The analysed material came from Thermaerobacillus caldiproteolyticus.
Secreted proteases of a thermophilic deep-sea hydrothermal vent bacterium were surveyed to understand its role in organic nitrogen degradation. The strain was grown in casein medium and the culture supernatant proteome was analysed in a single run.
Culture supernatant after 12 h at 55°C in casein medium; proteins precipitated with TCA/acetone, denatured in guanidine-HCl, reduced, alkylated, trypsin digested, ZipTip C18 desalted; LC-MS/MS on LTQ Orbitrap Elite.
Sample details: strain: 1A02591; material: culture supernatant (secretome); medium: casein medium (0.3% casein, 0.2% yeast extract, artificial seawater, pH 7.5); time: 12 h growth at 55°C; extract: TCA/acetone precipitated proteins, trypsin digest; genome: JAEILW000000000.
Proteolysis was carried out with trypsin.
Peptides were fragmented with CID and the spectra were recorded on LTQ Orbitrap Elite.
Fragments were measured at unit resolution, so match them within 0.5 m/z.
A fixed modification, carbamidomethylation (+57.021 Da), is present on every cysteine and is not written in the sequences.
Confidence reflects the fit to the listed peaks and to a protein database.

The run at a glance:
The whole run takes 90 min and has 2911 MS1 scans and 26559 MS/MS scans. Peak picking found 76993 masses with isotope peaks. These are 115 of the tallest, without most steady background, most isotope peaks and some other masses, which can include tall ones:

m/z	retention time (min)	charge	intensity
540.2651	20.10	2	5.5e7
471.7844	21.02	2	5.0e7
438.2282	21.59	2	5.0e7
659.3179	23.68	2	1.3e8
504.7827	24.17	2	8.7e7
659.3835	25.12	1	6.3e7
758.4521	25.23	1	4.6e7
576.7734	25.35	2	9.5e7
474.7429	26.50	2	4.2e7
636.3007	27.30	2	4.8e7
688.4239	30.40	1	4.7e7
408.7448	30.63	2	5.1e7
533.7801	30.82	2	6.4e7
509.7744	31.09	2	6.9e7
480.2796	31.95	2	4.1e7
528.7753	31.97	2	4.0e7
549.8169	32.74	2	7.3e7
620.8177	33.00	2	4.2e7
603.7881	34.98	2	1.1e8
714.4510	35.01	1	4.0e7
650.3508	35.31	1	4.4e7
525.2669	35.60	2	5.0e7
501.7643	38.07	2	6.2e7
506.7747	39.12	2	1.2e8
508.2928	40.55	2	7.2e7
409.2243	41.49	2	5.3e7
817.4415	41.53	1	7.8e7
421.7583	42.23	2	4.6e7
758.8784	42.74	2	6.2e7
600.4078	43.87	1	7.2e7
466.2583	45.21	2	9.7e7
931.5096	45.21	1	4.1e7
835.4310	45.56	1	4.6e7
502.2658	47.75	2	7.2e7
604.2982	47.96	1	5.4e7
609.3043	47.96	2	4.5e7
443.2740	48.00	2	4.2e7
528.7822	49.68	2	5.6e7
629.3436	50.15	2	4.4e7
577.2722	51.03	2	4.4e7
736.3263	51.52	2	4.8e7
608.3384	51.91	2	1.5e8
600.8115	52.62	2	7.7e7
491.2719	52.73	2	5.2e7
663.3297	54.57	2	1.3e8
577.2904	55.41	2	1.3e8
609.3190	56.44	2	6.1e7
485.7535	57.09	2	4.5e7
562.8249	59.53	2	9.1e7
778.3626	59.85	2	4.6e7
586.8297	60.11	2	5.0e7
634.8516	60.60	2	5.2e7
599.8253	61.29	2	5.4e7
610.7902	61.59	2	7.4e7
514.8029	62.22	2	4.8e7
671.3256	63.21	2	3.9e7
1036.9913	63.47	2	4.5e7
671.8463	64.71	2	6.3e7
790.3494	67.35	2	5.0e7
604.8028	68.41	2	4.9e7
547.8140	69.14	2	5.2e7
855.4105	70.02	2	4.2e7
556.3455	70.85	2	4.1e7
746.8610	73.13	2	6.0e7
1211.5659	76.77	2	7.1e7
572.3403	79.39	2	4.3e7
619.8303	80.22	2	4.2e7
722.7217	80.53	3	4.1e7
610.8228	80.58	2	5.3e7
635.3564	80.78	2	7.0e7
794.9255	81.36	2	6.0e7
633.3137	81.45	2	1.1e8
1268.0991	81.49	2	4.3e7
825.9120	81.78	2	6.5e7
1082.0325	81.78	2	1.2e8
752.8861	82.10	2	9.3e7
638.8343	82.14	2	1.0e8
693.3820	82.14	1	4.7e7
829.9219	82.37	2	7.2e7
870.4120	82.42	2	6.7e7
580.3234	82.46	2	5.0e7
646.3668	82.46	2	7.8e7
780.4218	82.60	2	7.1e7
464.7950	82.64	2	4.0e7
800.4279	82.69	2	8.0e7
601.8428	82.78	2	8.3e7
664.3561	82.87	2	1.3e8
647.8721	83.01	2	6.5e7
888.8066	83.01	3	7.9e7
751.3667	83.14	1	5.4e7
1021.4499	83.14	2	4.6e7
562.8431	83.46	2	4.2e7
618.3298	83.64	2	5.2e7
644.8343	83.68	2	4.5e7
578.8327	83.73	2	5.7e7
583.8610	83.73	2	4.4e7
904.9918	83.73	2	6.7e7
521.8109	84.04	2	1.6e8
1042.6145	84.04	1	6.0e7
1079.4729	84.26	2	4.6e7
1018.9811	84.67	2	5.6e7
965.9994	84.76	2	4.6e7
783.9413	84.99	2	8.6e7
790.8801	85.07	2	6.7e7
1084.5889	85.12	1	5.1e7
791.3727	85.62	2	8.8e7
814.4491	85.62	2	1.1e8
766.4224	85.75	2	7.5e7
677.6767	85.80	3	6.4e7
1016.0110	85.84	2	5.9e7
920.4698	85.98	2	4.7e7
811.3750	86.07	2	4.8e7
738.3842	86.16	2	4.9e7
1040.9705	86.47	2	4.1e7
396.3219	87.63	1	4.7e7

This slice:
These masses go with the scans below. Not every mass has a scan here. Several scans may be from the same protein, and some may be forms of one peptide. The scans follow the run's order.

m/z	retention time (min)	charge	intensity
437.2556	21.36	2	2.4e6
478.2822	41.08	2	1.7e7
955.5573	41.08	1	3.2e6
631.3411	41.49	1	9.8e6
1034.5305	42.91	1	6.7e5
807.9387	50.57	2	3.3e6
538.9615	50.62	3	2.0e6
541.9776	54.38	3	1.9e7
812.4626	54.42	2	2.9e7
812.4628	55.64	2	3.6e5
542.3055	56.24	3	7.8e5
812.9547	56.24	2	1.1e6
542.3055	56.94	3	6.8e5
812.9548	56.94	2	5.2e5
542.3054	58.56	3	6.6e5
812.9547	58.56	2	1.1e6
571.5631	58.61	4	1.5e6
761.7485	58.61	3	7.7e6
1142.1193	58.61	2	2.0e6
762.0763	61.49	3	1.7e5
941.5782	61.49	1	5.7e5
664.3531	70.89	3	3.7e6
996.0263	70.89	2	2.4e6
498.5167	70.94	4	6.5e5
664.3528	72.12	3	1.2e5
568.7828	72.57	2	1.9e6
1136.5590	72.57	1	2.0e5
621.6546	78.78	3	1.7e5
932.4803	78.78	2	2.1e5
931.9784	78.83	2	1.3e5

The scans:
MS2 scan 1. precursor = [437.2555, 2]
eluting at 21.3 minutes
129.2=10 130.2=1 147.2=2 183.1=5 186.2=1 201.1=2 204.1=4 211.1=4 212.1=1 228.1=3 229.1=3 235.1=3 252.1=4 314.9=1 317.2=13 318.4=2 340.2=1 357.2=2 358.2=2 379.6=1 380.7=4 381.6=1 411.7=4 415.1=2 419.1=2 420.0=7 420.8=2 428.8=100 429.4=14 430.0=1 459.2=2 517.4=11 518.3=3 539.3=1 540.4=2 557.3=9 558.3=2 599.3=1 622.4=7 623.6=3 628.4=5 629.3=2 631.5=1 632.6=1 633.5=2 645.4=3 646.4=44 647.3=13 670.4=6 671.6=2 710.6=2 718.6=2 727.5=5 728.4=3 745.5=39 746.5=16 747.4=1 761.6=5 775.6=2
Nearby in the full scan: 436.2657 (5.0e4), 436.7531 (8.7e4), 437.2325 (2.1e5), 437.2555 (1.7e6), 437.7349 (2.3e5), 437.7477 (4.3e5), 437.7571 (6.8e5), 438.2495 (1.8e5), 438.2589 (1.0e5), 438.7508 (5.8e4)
What each peak is: y1-18 129.2, y2 204.1, b2-17 211.1, b2 228.1, y3 317.2, b3 357.2, y5 517.4, y5 iso1 518.3, b5 557.3, b5 iso1 558.3, y6-18 628.4, y6-18 iso1 629.3, y6 646.4, y6 iso1 647.3, b6 670.4, b6 iso1 671.6, y7 745.5, y7 iso1 746.5
Call: KVEAELGK (prob. 0.99)

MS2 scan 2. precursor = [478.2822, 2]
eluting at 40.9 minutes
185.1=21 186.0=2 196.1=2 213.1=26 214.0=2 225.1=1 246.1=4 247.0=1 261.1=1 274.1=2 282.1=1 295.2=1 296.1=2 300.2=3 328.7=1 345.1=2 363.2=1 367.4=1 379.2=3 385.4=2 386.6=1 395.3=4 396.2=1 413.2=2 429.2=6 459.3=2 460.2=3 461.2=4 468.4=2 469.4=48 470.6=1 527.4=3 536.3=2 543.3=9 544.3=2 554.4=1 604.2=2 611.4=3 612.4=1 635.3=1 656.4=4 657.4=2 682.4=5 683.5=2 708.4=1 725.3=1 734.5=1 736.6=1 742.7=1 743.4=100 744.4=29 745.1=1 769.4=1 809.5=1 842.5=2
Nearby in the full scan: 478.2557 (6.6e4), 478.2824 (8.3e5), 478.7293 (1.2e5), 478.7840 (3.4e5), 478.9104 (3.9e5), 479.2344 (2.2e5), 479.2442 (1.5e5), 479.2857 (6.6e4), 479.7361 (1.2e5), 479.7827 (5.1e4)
What each peak is: a2 185.1, b2-17 196.1, b2 213.1, b3 300.2, b4-18 395.3, b4-18 iso1 396.2, y4 429.2, p-18^2+ 469.4, b5 527.4, y5 543.3, y5 iso1 544.3, y6 656.4, y6 iso1 657.4, y7 743.4, y7 iso1 744.4, y8 842.5
Call: IVSINPANK (prob. 0.99)

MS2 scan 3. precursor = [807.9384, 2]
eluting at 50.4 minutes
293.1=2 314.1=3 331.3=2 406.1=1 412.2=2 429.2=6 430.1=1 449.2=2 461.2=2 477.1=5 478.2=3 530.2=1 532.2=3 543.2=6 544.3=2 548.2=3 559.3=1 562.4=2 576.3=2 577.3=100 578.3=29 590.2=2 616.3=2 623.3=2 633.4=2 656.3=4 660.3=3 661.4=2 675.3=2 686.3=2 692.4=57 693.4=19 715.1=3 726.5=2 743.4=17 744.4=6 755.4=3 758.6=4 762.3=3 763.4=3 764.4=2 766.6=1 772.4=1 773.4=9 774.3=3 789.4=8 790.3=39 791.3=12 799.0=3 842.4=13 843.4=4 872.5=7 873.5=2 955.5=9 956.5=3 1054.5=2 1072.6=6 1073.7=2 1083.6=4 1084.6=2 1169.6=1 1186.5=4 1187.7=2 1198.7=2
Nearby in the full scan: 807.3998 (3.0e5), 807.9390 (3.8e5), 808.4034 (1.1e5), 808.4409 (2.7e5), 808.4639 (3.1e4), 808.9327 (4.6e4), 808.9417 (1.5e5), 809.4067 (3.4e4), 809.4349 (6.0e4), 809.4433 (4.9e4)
Against scan 2, this peptide measures about 659.31 Da heavier. Recurring here: that scan's y4, y5, y6, y7 and y8. Shifted by that mass: scan 2's b2 to 872.5 (b8 here), b5 to 1186.5 (b11 here).
What each peak is: y3-18 314.1, y4 429.2, y4 iso1 430.1, b5 532.2, y5 543.2, y5 iso1 544.3, y6 656.3, b6 660.3, y7 743.4, y7 iso1 744.4, b7-18 755.4, y14^2+ 758.6, b7 773.4, b7 iso1 774.3, p-18^2+ 799.0, y8 842.4, y8 iso1 843.4, b8 872.5, b8 iso1 873.5, y9 955.5, y9 iso1 956.5, b10-18 1054.5, b10 1072.6, b10 iso1 1073.7, y10 1083.6, y10 iso1 1084.6, b11 1186.5, b11 iso1 1187.7
Call: VSTEDKIVSINPANK (prob. 0.99)

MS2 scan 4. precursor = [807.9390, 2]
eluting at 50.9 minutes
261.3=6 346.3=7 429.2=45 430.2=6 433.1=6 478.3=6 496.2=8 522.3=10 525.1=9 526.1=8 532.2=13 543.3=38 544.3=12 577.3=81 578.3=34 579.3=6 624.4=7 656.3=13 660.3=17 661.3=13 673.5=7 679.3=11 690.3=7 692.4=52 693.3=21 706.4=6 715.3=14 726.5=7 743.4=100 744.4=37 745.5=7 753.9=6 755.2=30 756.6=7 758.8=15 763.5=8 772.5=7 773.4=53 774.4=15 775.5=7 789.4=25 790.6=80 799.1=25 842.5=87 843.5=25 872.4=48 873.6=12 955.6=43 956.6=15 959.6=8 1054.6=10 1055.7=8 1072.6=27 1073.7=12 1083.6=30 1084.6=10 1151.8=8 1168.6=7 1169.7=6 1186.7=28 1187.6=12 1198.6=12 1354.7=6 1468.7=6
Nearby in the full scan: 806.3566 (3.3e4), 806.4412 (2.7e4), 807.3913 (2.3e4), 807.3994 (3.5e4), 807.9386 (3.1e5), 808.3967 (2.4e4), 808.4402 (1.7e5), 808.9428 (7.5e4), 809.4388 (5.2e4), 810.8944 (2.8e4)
Same precursor as scan 3. The peaks in common include that scan's b11, y4, y5, y6, y7, y8, y9 and y10.
What each peak is: y2 261.3, y4 429.2, y4 iso1 430.2, y9^2+ 478.3, b5 532.2, y5 543.3, y5 iso1 544.3, y6 656.3, b6 660.3, y7-17 726.5, y7 743.4, y7 iso1 744.4, b7 773.4, b7 iso1 774.4, p-18^2+ 799.1, y8 842.5, y8 iso1 843.5, b8 872.4, b8 iso1 873.6, y9 955.6, y9 iso1 956.6, b9 959.6, b10-18 1054.6, b10-18 iso1 1055.7, b10 1072.6, b10 iso1 1073.7, y10 1083.6, y10 iso1 1084.6, b11-18 1168.6, b11 1186.7, b11 iso1 1187.6, y11 1198.6, b13 1354.7, b14 1468.7
Call: VSTEDKIVSINPANK (prob. 0.99)

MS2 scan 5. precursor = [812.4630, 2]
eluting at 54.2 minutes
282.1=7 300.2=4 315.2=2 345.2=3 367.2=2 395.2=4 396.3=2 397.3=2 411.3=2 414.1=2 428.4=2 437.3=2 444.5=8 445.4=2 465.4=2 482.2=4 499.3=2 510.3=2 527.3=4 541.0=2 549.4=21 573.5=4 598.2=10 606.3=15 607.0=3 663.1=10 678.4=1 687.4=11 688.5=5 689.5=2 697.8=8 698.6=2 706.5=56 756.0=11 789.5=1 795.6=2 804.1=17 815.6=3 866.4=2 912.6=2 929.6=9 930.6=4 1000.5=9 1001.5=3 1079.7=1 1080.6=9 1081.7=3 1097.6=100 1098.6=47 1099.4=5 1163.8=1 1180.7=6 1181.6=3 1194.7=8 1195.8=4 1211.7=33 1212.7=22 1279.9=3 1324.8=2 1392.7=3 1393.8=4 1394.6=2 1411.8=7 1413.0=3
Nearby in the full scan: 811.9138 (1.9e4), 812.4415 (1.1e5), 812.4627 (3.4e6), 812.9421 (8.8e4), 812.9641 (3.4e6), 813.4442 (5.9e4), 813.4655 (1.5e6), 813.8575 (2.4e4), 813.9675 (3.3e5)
Relative to scan 2, this peptide measures about 668.36 Da heavier. Recurring here: that scan's b3 and b5. Shifted by that mass: scan 2's y4 to 1097.6 (y10 here), y5 to 1211.7 (y11 here), y6 to 1324.8 (y12 here), y7 to 1411.8 (y13 here).
What each peak is: b3-18 282.1, b3 300.2, y3 345.2, b4-18 395.2, y4 444.5, y4 iso1 445.4, y8^2+ 465.4, b5-17 510.3, b5 527.3, y10^2+ 549.4, y5 573.5, b6-18 or y11^2+ 606.3, y12^2+ 663.1, b7-17 678.4, y6 687.4, y6 iso1 688.5, y13^2+ 706.5, y14^2+ 756.0, y7 815.6, y8 929.6, y8 iso1 930.6, y9 1000.5, y9 iso1 1001.5, y10-17 1080.6, y10-17 iso1 1081.7, y10 1097.6, y10 iso1 1098.6, b11 1180.7, b11 iso1 1181.6, y11-17 1194.7, y11-17 iso1 1195.8, y11 1211.7, y11 iso1 1212.7, b12 1279.9, y12 1324.8, b13 1392.7, y13-18 1393.8, y13-18 iso1 1394.6, y13 1411.8
Call: IVSINPANKNEVIGR (prob. 0.99)

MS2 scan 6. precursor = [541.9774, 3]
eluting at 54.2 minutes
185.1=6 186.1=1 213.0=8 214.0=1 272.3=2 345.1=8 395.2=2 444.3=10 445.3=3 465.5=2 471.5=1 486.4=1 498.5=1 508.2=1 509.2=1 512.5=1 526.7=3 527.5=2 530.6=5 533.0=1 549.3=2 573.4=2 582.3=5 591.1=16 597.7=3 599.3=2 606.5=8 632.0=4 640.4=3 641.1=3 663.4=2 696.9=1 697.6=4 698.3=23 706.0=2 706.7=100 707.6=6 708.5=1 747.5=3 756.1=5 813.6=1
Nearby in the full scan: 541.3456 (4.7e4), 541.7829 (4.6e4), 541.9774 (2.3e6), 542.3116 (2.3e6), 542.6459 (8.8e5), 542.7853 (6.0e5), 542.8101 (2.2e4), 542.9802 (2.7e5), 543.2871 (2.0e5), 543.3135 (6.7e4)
Same neutral mass as scan 5, at another charge and at about the same time. The peaks in common include scan 5's y3, y4, y13^2+ and y14^2+.
What each peak is: a2 185.1, b2 213.0, a3 272.3, y3 345.1, y4 444.3, y4 iso1 445.3, b11^2+ 591.1, b12^2+ 640.4, y13-17^2+ 698.3, y13^2+ 706.7, y14^2+ 756.1
Call: IVSINPANKNEVIGR (prob. 0.99)

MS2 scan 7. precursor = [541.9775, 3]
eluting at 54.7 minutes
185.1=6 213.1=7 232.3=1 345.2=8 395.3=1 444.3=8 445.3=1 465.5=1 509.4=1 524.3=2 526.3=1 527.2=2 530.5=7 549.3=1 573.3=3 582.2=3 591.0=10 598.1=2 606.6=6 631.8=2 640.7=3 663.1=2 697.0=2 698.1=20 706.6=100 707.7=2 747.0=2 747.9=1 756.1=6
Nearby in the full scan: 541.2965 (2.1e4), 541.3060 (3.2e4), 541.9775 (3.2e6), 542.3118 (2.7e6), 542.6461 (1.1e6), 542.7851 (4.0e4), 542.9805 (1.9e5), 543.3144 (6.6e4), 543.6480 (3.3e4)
Same precursor as scan 6. The peaks in common include that scan's b2, b11^2+, y3, y4, y13^2+ and y14^2+.
What each peak is: a2 185.1, b2 213.1, y3 345.2, y4 444.3, y4 iso1 445.3, y5 573.3, b11^2+ 591.0, y11^2+ 606.6, y12^2+ 663.1, y13-17^2+ 698.1, y13^2+ 706.6, y14-18^2+ 747.0, y14^2+ 756.1
Call: IVSINPANKNEVIGR (prob. 0.99)

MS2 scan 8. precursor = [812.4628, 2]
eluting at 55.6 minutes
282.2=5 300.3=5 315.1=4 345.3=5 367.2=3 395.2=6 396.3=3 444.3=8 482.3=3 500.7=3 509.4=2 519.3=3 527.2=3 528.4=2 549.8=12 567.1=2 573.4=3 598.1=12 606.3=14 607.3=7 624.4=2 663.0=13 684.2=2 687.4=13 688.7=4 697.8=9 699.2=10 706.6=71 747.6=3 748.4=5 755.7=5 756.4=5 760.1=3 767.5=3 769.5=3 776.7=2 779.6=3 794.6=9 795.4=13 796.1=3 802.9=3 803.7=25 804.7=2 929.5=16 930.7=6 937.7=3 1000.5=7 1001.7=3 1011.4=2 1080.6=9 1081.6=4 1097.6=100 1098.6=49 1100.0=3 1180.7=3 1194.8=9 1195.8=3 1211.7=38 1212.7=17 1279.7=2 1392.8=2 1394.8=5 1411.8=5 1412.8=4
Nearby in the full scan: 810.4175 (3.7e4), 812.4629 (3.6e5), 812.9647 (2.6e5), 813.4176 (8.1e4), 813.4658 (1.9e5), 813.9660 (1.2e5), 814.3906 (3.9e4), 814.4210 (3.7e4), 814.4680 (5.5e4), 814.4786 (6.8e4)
Same neutral mass as scan 7, in a different charge state. Shared peaks include scan 7's y3, y4, y5, y12^2+ and y13^2+.
What each peak is: b3-18 282.2, b3 300.3, y3 345.3, b4-18 395.2, y4 444.3, b5-18 509.4, b5 527.2, y10^2+ 549.8, y5 573.4, b6-18 606.3, b6 624.4, y12^2+ 663.0, y6 687.4, y13^2+ 706.6, p-18^2+ 803.7, y8 929.5, y8 iso1 930.7, y9 1000.5, y9 iso1 1001.7, y10-17 1080.6, y10-17 iso1 1081.6, y10 1097.6, y10 iso1 1098.6, b11 1180.7, y11 1211.7, y11 iso1 1212.7, b12 1279.7, b13 1392.8, y13-17 1394.8, y13 1411.8, y13 iso1 1412.8
Call: IVSINPANKNEVIGR (prob. 0.99)

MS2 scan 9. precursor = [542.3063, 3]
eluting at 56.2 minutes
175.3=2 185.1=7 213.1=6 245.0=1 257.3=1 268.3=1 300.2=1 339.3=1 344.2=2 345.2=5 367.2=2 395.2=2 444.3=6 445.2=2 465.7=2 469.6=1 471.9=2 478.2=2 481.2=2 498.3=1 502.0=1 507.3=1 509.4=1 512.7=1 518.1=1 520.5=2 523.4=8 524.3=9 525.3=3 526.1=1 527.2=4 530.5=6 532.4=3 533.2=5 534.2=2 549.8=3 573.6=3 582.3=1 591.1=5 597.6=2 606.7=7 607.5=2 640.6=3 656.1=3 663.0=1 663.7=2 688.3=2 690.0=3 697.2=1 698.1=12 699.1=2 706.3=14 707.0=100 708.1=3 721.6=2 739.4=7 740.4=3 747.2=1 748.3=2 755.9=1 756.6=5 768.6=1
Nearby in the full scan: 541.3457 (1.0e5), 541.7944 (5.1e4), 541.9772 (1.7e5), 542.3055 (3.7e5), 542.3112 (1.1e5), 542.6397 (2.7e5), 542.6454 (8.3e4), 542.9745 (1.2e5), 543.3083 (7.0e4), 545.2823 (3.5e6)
Against scan 5, this peptide measures about 0.99 Da heavier. The peaks in common include scan 5's y3, y4, y10^2+ and y13^2+.
What each peak is: a2 185.1, b2 213.1, y3 345.2, y4 444.3, y4 iso1 445.2, y10^2+ 549.8, y11^2+ 606.7, y6 688.3, y13^2+ 707.0, y14^2+ 756.6
Call: IVSINPANKN(+0.98)EVIGR (prob. 0.65); else IVSINPAN(+0.98)KNEVIGR (prob. 0.30)
The doubt is over which residue is modified.

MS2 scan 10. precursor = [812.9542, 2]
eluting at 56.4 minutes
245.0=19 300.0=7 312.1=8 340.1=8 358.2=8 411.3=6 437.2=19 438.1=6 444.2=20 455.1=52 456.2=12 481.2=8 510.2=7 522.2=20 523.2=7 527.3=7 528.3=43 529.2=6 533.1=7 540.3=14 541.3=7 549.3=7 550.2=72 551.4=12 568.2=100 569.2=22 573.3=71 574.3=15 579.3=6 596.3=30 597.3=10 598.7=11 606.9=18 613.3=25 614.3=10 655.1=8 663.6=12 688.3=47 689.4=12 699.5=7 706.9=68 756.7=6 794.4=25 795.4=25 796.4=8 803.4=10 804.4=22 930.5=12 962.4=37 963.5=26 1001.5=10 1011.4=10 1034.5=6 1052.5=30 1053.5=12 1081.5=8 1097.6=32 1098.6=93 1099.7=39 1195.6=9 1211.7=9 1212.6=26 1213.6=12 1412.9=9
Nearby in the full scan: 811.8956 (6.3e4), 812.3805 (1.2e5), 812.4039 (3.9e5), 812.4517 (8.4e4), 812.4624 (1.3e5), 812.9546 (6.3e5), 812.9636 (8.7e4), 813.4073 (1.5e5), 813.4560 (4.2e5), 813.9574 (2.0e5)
Against scan 5, this peptide measures about 0.98 Da heavier. The peaks in common include scan 5's b3, b5, y4, y5 and y13^2+.
What each peak is: b3 300.0, y4 444.2, b5-17 510.2, b5 527.3, y10^2+ 550.2, y5 573.3, y5 iso1 574.3, a6 596.3, y11^2+ 606.9, y12^2+ 663.6, y6 688.3, y6 iso1 689.4, y13^2+ 706.9, y8 930.5, y9 1001.5, b10-18 1034.5, b10 1052.5, b10 iso1 1053.5, y10-17 1081.5, y10 1098.6, y10 iso1 1099.7, y11-17 1195.6, y11 1212.6, y11 iso1 1213.6
Call: IVSINPANKN(+0.98)EVIGR (prob. 0.99)

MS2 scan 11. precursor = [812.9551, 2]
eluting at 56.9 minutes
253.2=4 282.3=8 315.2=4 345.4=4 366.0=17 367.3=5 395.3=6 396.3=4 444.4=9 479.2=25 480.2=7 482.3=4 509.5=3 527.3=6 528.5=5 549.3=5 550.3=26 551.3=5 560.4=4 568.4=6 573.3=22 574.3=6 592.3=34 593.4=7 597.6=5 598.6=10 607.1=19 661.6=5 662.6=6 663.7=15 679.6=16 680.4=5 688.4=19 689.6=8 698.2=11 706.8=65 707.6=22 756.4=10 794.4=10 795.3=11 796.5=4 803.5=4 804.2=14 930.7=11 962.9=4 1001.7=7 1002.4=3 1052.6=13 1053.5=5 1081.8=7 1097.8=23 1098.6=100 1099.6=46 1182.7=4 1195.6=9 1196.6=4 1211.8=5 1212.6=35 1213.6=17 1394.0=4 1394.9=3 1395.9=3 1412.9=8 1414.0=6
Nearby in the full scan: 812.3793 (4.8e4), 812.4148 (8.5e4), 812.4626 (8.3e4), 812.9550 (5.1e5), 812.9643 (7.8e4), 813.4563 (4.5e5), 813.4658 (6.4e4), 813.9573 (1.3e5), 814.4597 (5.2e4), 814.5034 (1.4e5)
The same precursor as scan 10. Shared peaks include scan 10's y6, y8, y10, y10^2+, y11, y11^2+, y12^2+ and y13^2+.
What each peak is: b3-18 282.3, b4-18 395.3, y4 444.4, b5 527.3, y10^2+ 550.3, y5 573.3, y5 iso1 574.3, y11^2+ 607.1, y12^2+ 663.7, y6 688.4, y13^2+ 706.8, y14^2+ 756.4, p-18^2+ 804.2, y8 930.7, b10 1052.6, b10 iso1 1053.5, y10 1098.6, y10 iso1 1099.6, y11-17 1195.6, y11-17 iso1 1196.6, y11 1212.6, y11 iso1 1213.6, y13 1412.9, y13 iso1 1414.0
Call: IVSINPANKN(+0.98)EVIGR (prob. 0.98)

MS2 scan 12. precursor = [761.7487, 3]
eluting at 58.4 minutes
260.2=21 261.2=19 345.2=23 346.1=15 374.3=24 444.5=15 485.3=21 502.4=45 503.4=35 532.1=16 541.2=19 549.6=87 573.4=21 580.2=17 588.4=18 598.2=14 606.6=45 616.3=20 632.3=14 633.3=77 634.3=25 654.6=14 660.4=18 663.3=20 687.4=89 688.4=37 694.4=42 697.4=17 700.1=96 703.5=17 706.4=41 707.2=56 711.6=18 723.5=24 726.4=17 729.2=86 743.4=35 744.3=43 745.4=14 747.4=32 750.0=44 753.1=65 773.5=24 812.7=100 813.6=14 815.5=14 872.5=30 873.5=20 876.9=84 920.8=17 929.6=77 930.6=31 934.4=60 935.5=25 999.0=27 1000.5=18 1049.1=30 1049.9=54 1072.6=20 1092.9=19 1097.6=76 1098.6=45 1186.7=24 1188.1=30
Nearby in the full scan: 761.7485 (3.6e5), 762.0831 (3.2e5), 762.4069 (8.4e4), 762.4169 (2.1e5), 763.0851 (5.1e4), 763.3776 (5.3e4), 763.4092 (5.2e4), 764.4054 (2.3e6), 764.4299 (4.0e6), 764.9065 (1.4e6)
Against scan 5, this peptide measures about 659.31 Da heavier. Shared peaks include that scan's y6, y7, y8, y9, y10, y10^2+, y12^2+ and y13^2+. Moved by the same mass: that scan's b5 to 1186.7 (b11 here).
What each peak is: a3 260.2, y3 345.2, y4 444.5, b5 532.1, y10^2+ 549.6, y5 573.4, y11^2+ 606.6, a6 632.3, b6 660.4, y12^2+ 663.3, y6 687.4, y6 iso1 688.4, y19^3+ 700.1, y13^2+ 706.4, b7 773.5, y15^2+ 812.7, y7 815.5, b8 872.5, b8 iso1 873.5, y16^2+ 876.9, b17^2+ 920.8, y8 929.6, y8 iso1 930.6, y17^2+ 934.4, y18^2+ 999.0, y9 1000.5, y19^2+ 1049.1, b10 1072.6, y20^2+ 1092.9, y10 1097.6, y10 iso1 1098.6, b11 1186.7
Call: VSTEDKIVSINPANKNEVIGR (prob. 0.99)

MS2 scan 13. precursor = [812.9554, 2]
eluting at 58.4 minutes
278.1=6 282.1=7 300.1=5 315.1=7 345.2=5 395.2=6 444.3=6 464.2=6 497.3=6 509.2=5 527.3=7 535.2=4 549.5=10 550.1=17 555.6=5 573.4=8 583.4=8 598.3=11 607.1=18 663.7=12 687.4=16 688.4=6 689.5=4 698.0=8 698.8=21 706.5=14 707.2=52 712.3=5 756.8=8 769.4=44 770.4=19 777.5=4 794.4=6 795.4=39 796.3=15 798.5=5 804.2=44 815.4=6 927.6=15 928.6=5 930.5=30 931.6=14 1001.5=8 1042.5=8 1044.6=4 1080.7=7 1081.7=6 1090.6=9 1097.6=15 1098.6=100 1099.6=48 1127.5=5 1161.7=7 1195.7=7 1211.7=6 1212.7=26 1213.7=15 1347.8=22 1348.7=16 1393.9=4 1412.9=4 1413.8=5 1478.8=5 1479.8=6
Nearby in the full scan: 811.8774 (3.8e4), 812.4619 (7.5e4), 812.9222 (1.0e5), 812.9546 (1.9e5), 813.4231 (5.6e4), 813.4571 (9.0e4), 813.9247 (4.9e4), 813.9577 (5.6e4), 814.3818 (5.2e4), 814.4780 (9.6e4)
The same precursor as scan 11. A modification may sit on another residue here, which would move the fragments between the two sites. Recurring here: scan 11's y10, y10^2+, y11, y11^2+, y12^2+, y13, y13^2+ and y14^2+.
What each peak is: b3-18 282.1, b3 300.1, y3 345.2, b4-18 395.2, y4 444.3, b5-18 509.2, b5 527.3, y10^2+ 550.1, y5 573.4, y11^2+ 607.1, y12^2+ 663.7, y6 687.4, y6 iso1 688.4, y13^2+ 707.2, y14^2+ 756.8, y7-17 798.5, p-18^2+ 804.2, y7 815.4, y8 930.5, y8 iso1 931.6, y9 1001.5, y10-18 1080.7, y10 1098.6, y10 iso1 1099.6, y11-17 1195.7, y11 1212.7, y11 iso1 1213.7, b13 1393.9, y13 1412.9
Call: IVSINPAN(+0.98)KNEVIGR (prob. 0.95)

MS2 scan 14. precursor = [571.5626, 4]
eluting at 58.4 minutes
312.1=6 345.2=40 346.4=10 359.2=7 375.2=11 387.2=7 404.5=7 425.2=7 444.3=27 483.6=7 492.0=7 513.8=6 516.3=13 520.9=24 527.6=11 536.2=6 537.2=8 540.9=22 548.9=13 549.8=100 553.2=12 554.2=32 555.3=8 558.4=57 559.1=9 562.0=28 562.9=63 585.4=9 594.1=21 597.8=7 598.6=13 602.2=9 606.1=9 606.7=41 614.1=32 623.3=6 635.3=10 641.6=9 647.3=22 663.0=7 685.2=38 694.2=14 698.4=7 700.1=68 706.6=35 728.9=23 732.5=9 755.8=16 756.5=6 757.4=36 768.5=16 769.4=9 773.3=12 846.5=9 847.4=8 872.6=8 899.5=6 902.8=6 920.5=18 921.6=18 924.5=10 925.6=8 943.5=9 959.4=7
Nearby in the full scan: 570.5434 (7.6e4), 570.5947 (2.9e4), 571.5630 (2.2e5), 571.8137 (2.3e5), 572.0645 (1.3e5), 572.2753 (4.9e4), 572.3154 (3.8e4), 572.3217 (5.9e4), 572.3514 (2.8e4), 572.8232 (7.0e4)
The same neutral mass as scan 12, at another charge and at about the same time. Recurring here: that scan's b8, b17^2+, y3, y4, y11^2+, y12^2+, y13^2+ and y19^3+.
What each peak is: y3 345.2, b7^2+ 387.2, y4 444.3, b11^2+ 594.1, y11^2+ 606.7, b17^3+ 614.1, b18^3+ 647.3, y12^2+ 663.0, y19^3+ 700.1, y13^2+ 706.6, y20^3+ 728.9, y14^2+ 755.8, b7 773.3, b8 872.6, b17^2+ 920.5, b9 959.4
Call: VSTEDKIVSINPANKNEVIGR (prob. 0.99)

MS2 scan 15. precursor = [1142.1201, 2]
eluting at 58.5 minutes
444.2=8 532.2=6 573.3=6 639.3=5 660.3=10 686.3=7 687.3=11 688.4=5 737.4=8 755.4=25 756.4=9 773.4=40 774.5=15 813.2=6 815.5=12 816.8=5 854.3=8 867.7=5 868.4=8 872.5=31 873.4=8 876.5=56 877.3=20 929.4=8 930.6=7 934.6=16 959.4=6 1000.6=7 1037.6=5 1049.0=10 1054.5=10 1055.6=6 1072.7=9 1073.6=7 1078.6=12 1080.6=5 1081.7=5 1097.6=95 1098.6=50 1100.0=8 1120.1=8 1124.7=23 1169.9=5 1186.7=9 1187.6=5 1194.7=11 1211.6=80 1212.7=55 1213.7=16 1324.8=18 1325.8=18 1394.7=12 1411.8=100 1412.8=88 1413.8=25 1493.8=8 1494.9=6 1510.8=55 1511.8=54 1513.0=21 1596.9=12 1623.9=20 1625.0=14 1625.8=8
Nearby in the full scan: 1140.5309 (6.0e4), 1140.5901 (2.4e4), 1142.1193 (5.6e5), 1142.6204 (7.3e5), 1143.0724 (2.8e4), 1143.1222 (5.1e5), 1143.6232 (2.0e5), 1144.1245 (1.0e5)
The same neutral mass as scan 12, in a different charge state and at about the same time. The peaks in common include that scan's y5, y6, y7, y8, y9, y10, y16^2+ and y19^2+.
What each peak is: y4 444.2, b5 532.2, y5 573.3, b6 660.3, y6 687.3, y6 iso1 688.4, b7-18 755.4, b7 773.4, b7 iso1 774.5, y7 815.5, y16-18^2+ 867.7, b8 872.5, b8 iso1 873.4, y16^2+ 876.5, y8 929.4, b9 959.4, y9 1000.6, y19^2+ 1049.0, b10-18 1054.5, b10 1072.7, b10 iso1 1073.6, y10-17 1080.6, y10 1097.6, y10 iso1 1098.6, b11 1186.7, b11 iso1 1187.6, y11-17 1194.7, y11 1211.6, y11 iso1 1212.7, y12 1324.8, y12 iso1 1325.8, y13-17 1394.7, y13 1411.8, y13 iso1 1412.8, y14-17 1493.8, y14-17 iso1 1494.9, y14 1510.8, y14 iso1 1511.8, b15 1596.9, y15 1623.9, y15 iso1 1625.0
Call: VSTEDKIVSINPANKNEVIGR (prob. 0.99)

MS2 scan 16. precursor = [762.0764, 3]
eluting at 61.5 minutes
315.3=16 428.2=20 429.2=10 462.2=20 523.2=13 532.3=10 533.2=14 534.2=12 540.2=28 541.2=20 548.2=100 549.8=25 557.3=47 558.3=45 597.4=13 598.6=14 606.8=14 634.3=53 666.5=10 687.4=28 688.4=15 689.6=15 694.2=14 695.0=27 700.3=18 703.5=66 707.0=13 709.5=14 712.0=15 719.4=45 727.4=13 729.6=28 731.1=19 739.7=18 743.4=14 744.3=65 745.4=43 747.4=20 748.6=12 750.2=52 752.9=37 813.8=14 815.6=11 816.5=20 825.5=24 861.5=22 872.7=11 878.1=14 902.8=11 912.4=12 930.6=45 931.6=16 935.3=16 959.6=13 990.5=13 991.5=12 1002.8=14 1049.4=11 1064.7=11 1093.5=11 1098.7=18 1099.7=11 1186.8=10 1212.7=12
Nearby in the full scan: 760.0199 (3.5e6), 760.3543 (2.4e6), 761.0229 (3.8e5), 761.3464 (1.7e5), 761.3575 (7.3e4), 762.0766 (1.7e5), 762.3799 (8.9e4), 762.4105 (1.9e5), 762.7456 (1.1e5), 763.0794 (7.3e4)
Against scan 15, this peptide measures about 0.98 Da heavier. The peaks in common include scan 15's b5, b8, b9 and b11.
What each peak is: b5 532.3, y10^2+ 549.8, y11^2+ 606.8, y19^3+ 700.3, y13^2+ 707.0, y7 816.5, b8 872.7, y8 930.6, y8 iso1 931.6, b9 959.6, y10 1098.7, y10 iso1 1099.7, b11 1186.8, y11 1212.7
Call: VSTEDKIVSINPANKN(+0.98)EVIGR (prob. 0.50); else VSTEDKIVSINPAN(+0.98)KNEVIGR (prob. 0.40)
The doubt is over which residue is modified.

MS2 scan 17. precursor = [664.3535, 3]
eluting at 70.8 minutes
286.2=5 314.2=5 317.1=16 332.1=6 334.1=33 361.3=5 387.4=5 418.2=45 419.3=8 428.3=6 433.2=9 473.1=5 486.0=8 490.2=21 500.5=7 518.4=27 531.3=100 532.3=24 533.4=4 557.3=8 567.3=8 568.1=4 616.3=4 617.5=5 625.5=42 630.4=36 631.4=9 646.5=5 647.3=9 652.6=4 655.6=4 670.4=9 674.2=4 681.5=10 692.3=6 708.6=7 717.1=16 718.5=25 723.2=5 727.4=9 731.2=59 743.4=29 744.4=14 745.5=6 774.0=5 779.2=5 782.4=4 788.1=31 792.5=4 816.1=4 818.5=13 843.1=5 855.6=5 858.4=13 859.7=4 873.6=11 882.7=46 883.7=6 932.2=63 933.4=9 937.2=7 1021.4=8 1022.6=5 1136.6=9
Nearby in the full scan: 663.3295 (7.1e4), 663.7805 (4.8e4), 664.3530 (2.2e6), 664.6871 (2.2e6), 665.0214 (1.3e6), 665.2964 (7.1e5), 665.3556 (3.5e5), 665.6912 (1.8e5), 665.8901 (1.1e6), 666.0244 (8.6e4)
What each peak is: y2-18 286.2, y3 361.3, y4 418.2, y4 iso1 419.3, y5 531.3, y5 iso1 532.3, b5 557.3, b10^2+ 567.3, y6 630.4, y6 iso1 631.4, b6 670.4, b12^2+ 681.5, b7 727.4, b13^2+ 731.2, y7 743.4, y7 iso1 744.4, y14^2+ 782.4, b15^2+ 816.1, b8 855.6, y8 858.4, y16-18^2+ 873.6, y16^2+ 882.7, y17^2+ 932.2, y9 1021.4, y9 iso1 1022.6, y10 1136.6
Call: KVEAELGKDYDLVIGGER (prob. 0.99)

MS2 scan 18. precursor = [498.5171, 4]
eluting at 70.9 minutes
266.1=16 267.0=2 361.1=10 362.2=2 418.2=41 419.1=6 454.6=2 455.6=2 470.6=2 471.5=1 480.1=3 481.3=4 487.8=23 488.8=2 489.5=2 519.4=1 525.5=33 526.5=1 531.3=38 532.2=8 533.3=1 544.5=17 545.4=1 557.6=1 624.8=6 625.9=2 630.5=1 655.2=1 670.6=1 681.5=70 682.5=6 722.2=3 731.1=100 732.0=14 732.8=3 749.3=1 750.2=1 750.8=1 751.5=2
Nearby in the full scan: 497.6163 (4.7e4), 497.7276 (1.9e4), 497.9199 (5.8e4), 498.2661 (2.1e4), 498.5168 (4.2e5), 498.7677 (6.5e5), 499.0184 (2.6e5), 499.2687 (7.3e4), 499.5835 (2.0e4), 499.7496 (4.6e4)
The same neutral mass as scan 17, at another charge and at about the same time. Shared peaks include scan 17's b12^2+, b13^2+, y3, y4 and y5.
What each peak is: y5^2+ 266.1, y3 361.1, y3 iso1 362.2, y4 418.2, y4 iso1 419.1, b13^3+ 487.8, b14^3+ 525.5, y5 531.3, y5 iso1 532.2, b15^3+ 544.5, b11^2+ 624.8, b12^2+ 681.5, b13^2+ 731.1
Call: KVEAELGKDYDLVIGGER (prob. 0.90)

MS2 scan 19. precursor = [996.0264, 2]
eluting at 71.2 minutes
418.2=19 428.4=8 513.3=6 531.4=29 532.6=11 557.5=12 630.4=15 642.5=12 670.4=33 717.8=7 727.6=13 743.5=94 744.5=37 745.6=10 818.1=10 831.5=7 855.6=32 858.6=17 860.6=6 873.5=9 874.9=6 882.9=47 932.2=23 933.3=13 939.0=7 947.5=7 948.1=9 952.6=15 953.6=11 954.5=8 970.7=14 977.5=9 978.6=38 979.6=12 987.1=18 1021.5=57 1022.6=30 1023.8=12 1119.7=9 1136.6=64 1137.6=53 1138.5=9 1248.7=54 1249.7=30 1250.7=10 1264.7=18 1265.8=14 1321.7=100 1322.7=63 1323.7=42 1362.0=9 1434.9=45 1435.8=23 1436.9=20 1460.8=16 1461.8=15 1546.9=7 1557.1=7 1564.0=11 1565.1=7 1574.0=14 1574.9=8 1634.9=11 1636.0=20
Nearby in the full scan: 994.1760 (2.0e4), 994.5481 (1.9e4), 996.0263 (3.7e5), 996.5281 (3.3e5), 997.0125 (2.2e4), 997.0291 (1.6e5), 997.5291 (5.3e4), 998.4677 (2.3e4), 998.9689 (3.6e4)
Same neutral mass as scan 17, at another charge and at about the same time. Recurring here: scan 17's y5, y6, y7, y8, y9, y10, y16^2+ and y17^2+.
What each peak is: y4 418.2, b4 428.4, y5-18 513.3, y5 531.4, y5 iso1 532.6, b5 557.5, y6 630.4, a6 642.5, b6 670.4, y13^2+ 717.8, b7 727.6, y7 743.5, y7 iso1 744.5, y15^2+ 818.1, b8 855.6, y8 858.6, y16-18^2+ 873.5, y16^2+ 882.9, y17^2+ 932.2, b9-18 952.6, b9 970.7, p-18^2+ 987.1, y9 1021.5, y9 iso1 1022.6, y10 1136.6, y10 iso1 1137.6, b11 1248.7, b11 iso1 1249.7, y11 1264.7, y11 iso1 1265.8, y12 1321.7, y12 iso1 1322.7, y13 1434.9, y13 iso1 1435.8, b13 1460.8, b13 iso1 1461.8, y14-17 1546.9, b14-17 1557.1, b14 1574.0, b14 iso1 1574.9, y15 1634.9
Call: KVEAELGKDYDLVIGGER (prob. 0.99)

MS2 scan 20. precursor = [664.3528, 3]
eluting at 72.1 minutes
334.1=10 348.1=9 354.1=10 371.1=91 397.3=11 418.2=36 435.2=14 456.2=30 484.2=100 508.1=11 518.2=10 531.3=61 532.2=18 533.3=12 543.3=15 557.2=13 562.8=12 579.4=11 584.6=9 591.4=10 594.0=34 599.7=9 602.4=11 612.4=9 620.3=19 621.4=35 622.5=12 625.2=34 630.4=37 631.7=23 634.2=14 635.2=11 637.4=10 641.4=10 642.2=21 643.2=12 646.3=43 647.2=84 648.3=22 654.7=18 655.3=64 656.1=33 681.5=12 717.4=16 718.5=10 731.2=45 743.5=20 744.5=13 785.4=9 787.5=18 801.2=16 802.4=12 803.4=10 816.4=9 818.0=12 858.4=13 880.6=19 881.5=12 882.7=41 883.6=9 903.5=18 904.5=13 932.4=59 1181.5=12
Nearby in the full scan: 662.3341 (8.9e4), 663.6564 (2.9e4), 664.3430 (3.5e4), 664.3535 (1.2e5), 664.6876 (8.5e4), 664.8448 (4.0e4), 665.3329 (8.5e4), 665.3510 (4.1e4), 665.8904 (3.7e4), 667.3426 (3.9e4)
The same neutral mass as scan 19, at another charge. Shared peaks include scan 19's y4, y5, y6, y7, y8, y15^2+, y16^2+ and y17^2+.
What each peak is: y4 418.2, y5 531.3, y5 iso1 532.2, b5 557.2, b11^2+ 625.2, y6 630.4, b12^2+ 681.5, b13^2+ 731.2, y7 743.5, y7 iso1 744.5, b14^2+ 787.5, y15^2+ 818.0, y8 858.4, y16^2+ 882.7, y17^2+ 932.4
Call: KVEAELGKDYDLVIGGER (prob. 0.99)

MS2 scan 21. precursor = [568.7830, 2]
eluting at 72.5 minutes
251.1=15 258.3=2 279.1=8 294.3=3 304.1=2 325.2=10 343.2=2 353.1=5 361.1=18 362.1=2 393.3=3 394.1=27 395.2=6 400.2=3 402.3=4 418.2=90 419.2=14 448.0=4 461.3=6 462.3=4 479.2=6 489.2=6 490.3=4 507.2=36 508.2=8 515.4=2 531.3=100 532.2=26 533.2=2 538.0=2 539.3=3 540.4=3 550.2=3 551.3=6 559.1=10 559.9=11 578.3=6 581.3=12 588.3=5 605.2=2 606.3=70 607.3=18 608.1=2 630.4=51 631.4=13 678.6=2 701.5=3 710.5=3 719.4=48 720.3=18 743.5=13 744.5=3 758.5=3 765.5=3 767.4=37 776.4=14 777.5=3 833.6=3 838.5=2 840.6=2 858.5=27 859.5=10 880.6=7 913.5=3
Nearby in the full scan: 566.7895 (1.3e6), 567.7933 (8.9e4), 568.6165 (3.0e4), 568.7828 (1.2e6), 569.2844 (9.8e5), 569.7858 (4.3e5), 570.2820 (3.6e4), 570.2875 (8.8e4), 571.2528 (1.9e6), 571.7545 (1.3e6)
Relative to scan 20, this peptide measures about 854.49 Da lighter. Shared peaks include that scan's y4, y5, y6, y7 and y8.
What each peak is: a2 251.1, b2 279.1, y2 304.1, y3-18 343.2, y3 361.1, y3 iso1 362.1, b3 394.1, b3 iso1 395.2, y4-18 400.2, y4 418.2, y4 iso1 419.2, a4 479.2, b4-18 489.2, b4 507.2, b4 iso1 508.2, y5 531.3, y5 iso1 532.2, p-18^2+ 559.9, a5 578.3, b5-18 588.3, b5 606.3, b5 iso1 607.3, y6 630.4, y6 iso1 631.4, b6 719.4, b6 iso1 720.3, y7 743.5, y7 iso1 744.5, b7 776.4, b7 iso1 777.5, y8 858.5, y8 iso1 859.5
Call: DYDLVIGGER (prob. 0.99)

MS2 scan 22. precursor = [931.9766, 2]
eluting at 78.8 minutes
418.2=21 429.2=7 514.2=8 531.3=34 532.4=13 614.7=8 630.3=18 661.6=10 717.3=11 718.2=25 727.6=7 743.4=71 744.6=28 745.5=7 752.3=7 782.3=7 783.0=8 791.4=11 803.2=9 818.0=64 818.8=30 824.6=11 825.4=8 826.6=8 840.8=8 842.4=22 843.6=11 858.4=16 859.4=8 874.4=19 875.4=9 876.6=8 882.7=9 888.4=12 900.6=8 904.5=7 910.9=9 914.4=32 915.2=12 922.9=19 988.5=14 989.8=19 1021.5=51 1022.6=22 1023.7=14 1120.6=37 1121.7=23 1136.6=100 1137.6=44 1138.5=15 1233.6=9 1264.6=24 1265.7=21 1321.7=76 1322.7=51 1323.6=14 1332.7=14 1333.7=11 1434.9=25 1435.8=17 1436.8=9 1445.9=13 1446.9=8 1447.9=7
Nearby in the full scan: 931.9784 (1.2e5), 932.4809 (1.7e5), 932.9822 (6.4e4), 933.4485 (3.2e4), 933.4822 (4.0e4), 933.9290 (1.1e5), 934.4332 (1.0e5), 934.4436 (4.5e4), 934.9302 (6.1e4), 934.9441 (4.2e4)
Against scan 20, the neutral mass is about 128.10 Da lighter. Recurring here: scan 20's y4, y5, y6, y7, y8, y15^2+ and y16^2+. Moved by the same mass: that scan's b5 to 429.2 (b4 here).
What each peak is: y4 418.2, b4 429.2, y5 531.3, y5 iso1 532.4, y6 630.3, y12^2+ 661.6, b7 727.6, y7 743.4, y7 iso1 744.6, y14^2+ 782.3, y15^2+ 818.0, b8 842.4, b8 iso1 843.6, y8 858.4, y8 iso1 859.4, y16^2+ 882.7, p-18^2+ 922.9, b9-17 988.5, y9 1021.5, y9 iso1 1022.6, b10 1120.6, b10 iso1 1121.7, y10 1136.6, y10 iso1 1137.6, b11 1233.6, y11 1264.6, y11 iso1 1265.7, y12 1321.7, y12 iso1 1322.7, b12 1332.7, b12 iso1 1333.7
Call: VEAELGKDYDLVIGGER (prob. 0.99)

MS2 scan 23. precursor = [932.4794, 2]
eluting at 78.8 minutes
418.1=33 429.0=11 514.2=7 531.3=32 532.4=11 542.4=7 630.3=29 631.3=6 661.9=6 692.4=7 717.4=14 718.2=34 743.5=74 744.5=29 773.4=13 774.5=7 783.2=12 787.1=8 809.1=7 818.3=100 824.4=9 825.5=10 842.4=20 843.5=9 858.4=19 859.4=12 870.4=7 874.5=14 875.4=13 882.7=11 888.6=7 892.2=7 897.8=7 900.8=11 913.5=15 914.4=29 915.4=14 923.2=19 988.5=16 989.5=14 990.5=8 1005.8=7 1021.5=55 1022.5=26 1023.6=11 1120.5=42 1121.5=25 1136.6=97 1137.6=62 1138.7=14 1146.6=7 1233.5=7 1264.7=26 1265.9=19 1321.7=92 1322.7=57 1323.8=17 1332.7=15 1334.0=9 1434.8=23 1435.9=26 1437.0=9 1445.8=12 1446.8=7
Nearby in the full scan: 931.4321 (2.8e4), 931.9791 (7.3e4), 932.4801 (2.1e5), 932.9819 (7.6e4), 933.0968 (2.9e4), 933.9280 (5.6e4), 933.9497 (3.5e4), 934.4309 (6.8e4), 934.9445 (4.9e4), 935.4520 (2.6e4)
What each peak is: y4 418.1, y5 531.3, y5 iso1 532.4, b5 542.4, y6 630.3, y6 iso1 631.3, y13^2+ 718.2, y7 743.5, y7 iso1 744.5, y14-18^2+ 773.4, y15-18^2+ 809.1, y15^2+ 818.3, b8-18 824.4, b8-17 825.5, b8 842.4, b8 iso1 843.5, y8 858.4, y8 iso1 859.4, y16^2+ 882.7, p-18^2+ 923.2, b9-17 988.5, y9 1021.5, y9 iso1 1022.5, b10 1120.5, b10 iso1 1121.5, y10 1136.6, y10 iso1 1137.6, b11 1233.5, y11 1264.7, y11 iso1 1265.9, y12 1321.7, y12 iso1 1322.7, b12 1332.7, y13 1434.8, b13 1445.8, b13 iso1 1446.8
Call: VEAELGKDYDLVIGGER isolated at M+1 (prob. 0.99)

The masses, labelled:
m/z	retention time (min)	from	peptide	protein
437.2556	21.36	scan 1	KVEAELGK	rocA
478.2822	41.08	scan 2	IVSINPANK	rocA
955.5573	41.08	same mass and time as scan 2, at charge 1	IVSINPANK	rocA
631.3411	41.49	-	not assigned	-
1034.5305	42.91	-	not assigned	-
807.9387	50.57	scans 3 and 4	VSTEDKIVSINPANK	rocA
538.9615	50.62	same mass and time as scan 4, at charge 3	VSTEDKIVSINPANK	rocA
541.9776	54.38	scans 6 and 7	IVSINPANKNEVIGR	rocA
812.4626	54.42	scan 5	IVSINPANKNEVIGR	rocA
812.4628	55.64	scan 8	IVSINPANKNEVIGR	rocA
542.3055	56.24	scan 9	IVSINPANKN(+0.98)EVIGR (site uncertain)	rocA
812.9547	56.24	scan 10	IVSINPANKN(+0.98)EVIGR	rocA
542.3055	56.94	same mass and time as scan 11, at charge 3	IVSINPANKN(+0.98)EVIGR	rocA
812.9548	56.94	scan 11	IVSINPANKN(+0.98)EVIGR	rocA
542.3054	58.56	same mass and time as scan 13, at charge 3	IVSINPAN(+0.98)KNEVIGR	rocA
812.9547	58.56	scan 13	IVSINPAN(+0.98)KNEVIGR	rocA
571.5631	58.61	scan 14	VSTEDKIVSINPANKNEVIGR	rocA
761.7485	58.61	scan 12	VSTEDKIVSINPANKNEVIGR	rocA
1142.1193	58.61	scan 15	VSTEDKIVSINPANKNEVIGR	rocA
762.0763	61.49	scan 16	VSTEDKIVSINPANKN(+0.98)EVIGR (site uncertain)	rocA
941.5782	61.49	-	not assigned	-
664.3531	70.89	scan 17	KVEAELGKDYDLVIGGER	rocA
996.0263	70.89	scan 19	KVEAELGKDYDLVIGGER	rocA
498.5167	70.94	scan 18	KVEAELGKDYDLVIGGER	rocA
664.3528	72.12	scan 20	KVEAELGKDYDLVIGGER	rocA
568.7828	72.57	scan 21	DYDLVIGGER	rocA
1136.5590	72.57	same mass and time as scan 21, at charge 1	DYDLVIGGER	rocA
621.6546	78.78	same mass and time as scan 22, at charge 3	VEAELGKDYDLVIGGER	rocA
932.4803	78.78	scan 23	VEAELGKDYDLVIGGER isolated at M+1	rocA
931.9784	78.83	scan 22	VEAELGKDYDLVIGGER	rocA

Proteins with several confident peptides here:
- Scans 1, 2, 3, 4, 5, 6, 7, 8, 9, 10, 11, 12, 13, 14, 15, 16, 17, 18, 19, 20, 21, 22 and 23: 8 peptides of 1-pyrroline-5-carboxylate dehydrogenase (rocA, A0A7V9ZA40, Thermaerobacillus caldiproteolyticus). These scans cover residues 28-66 of its 515 residues.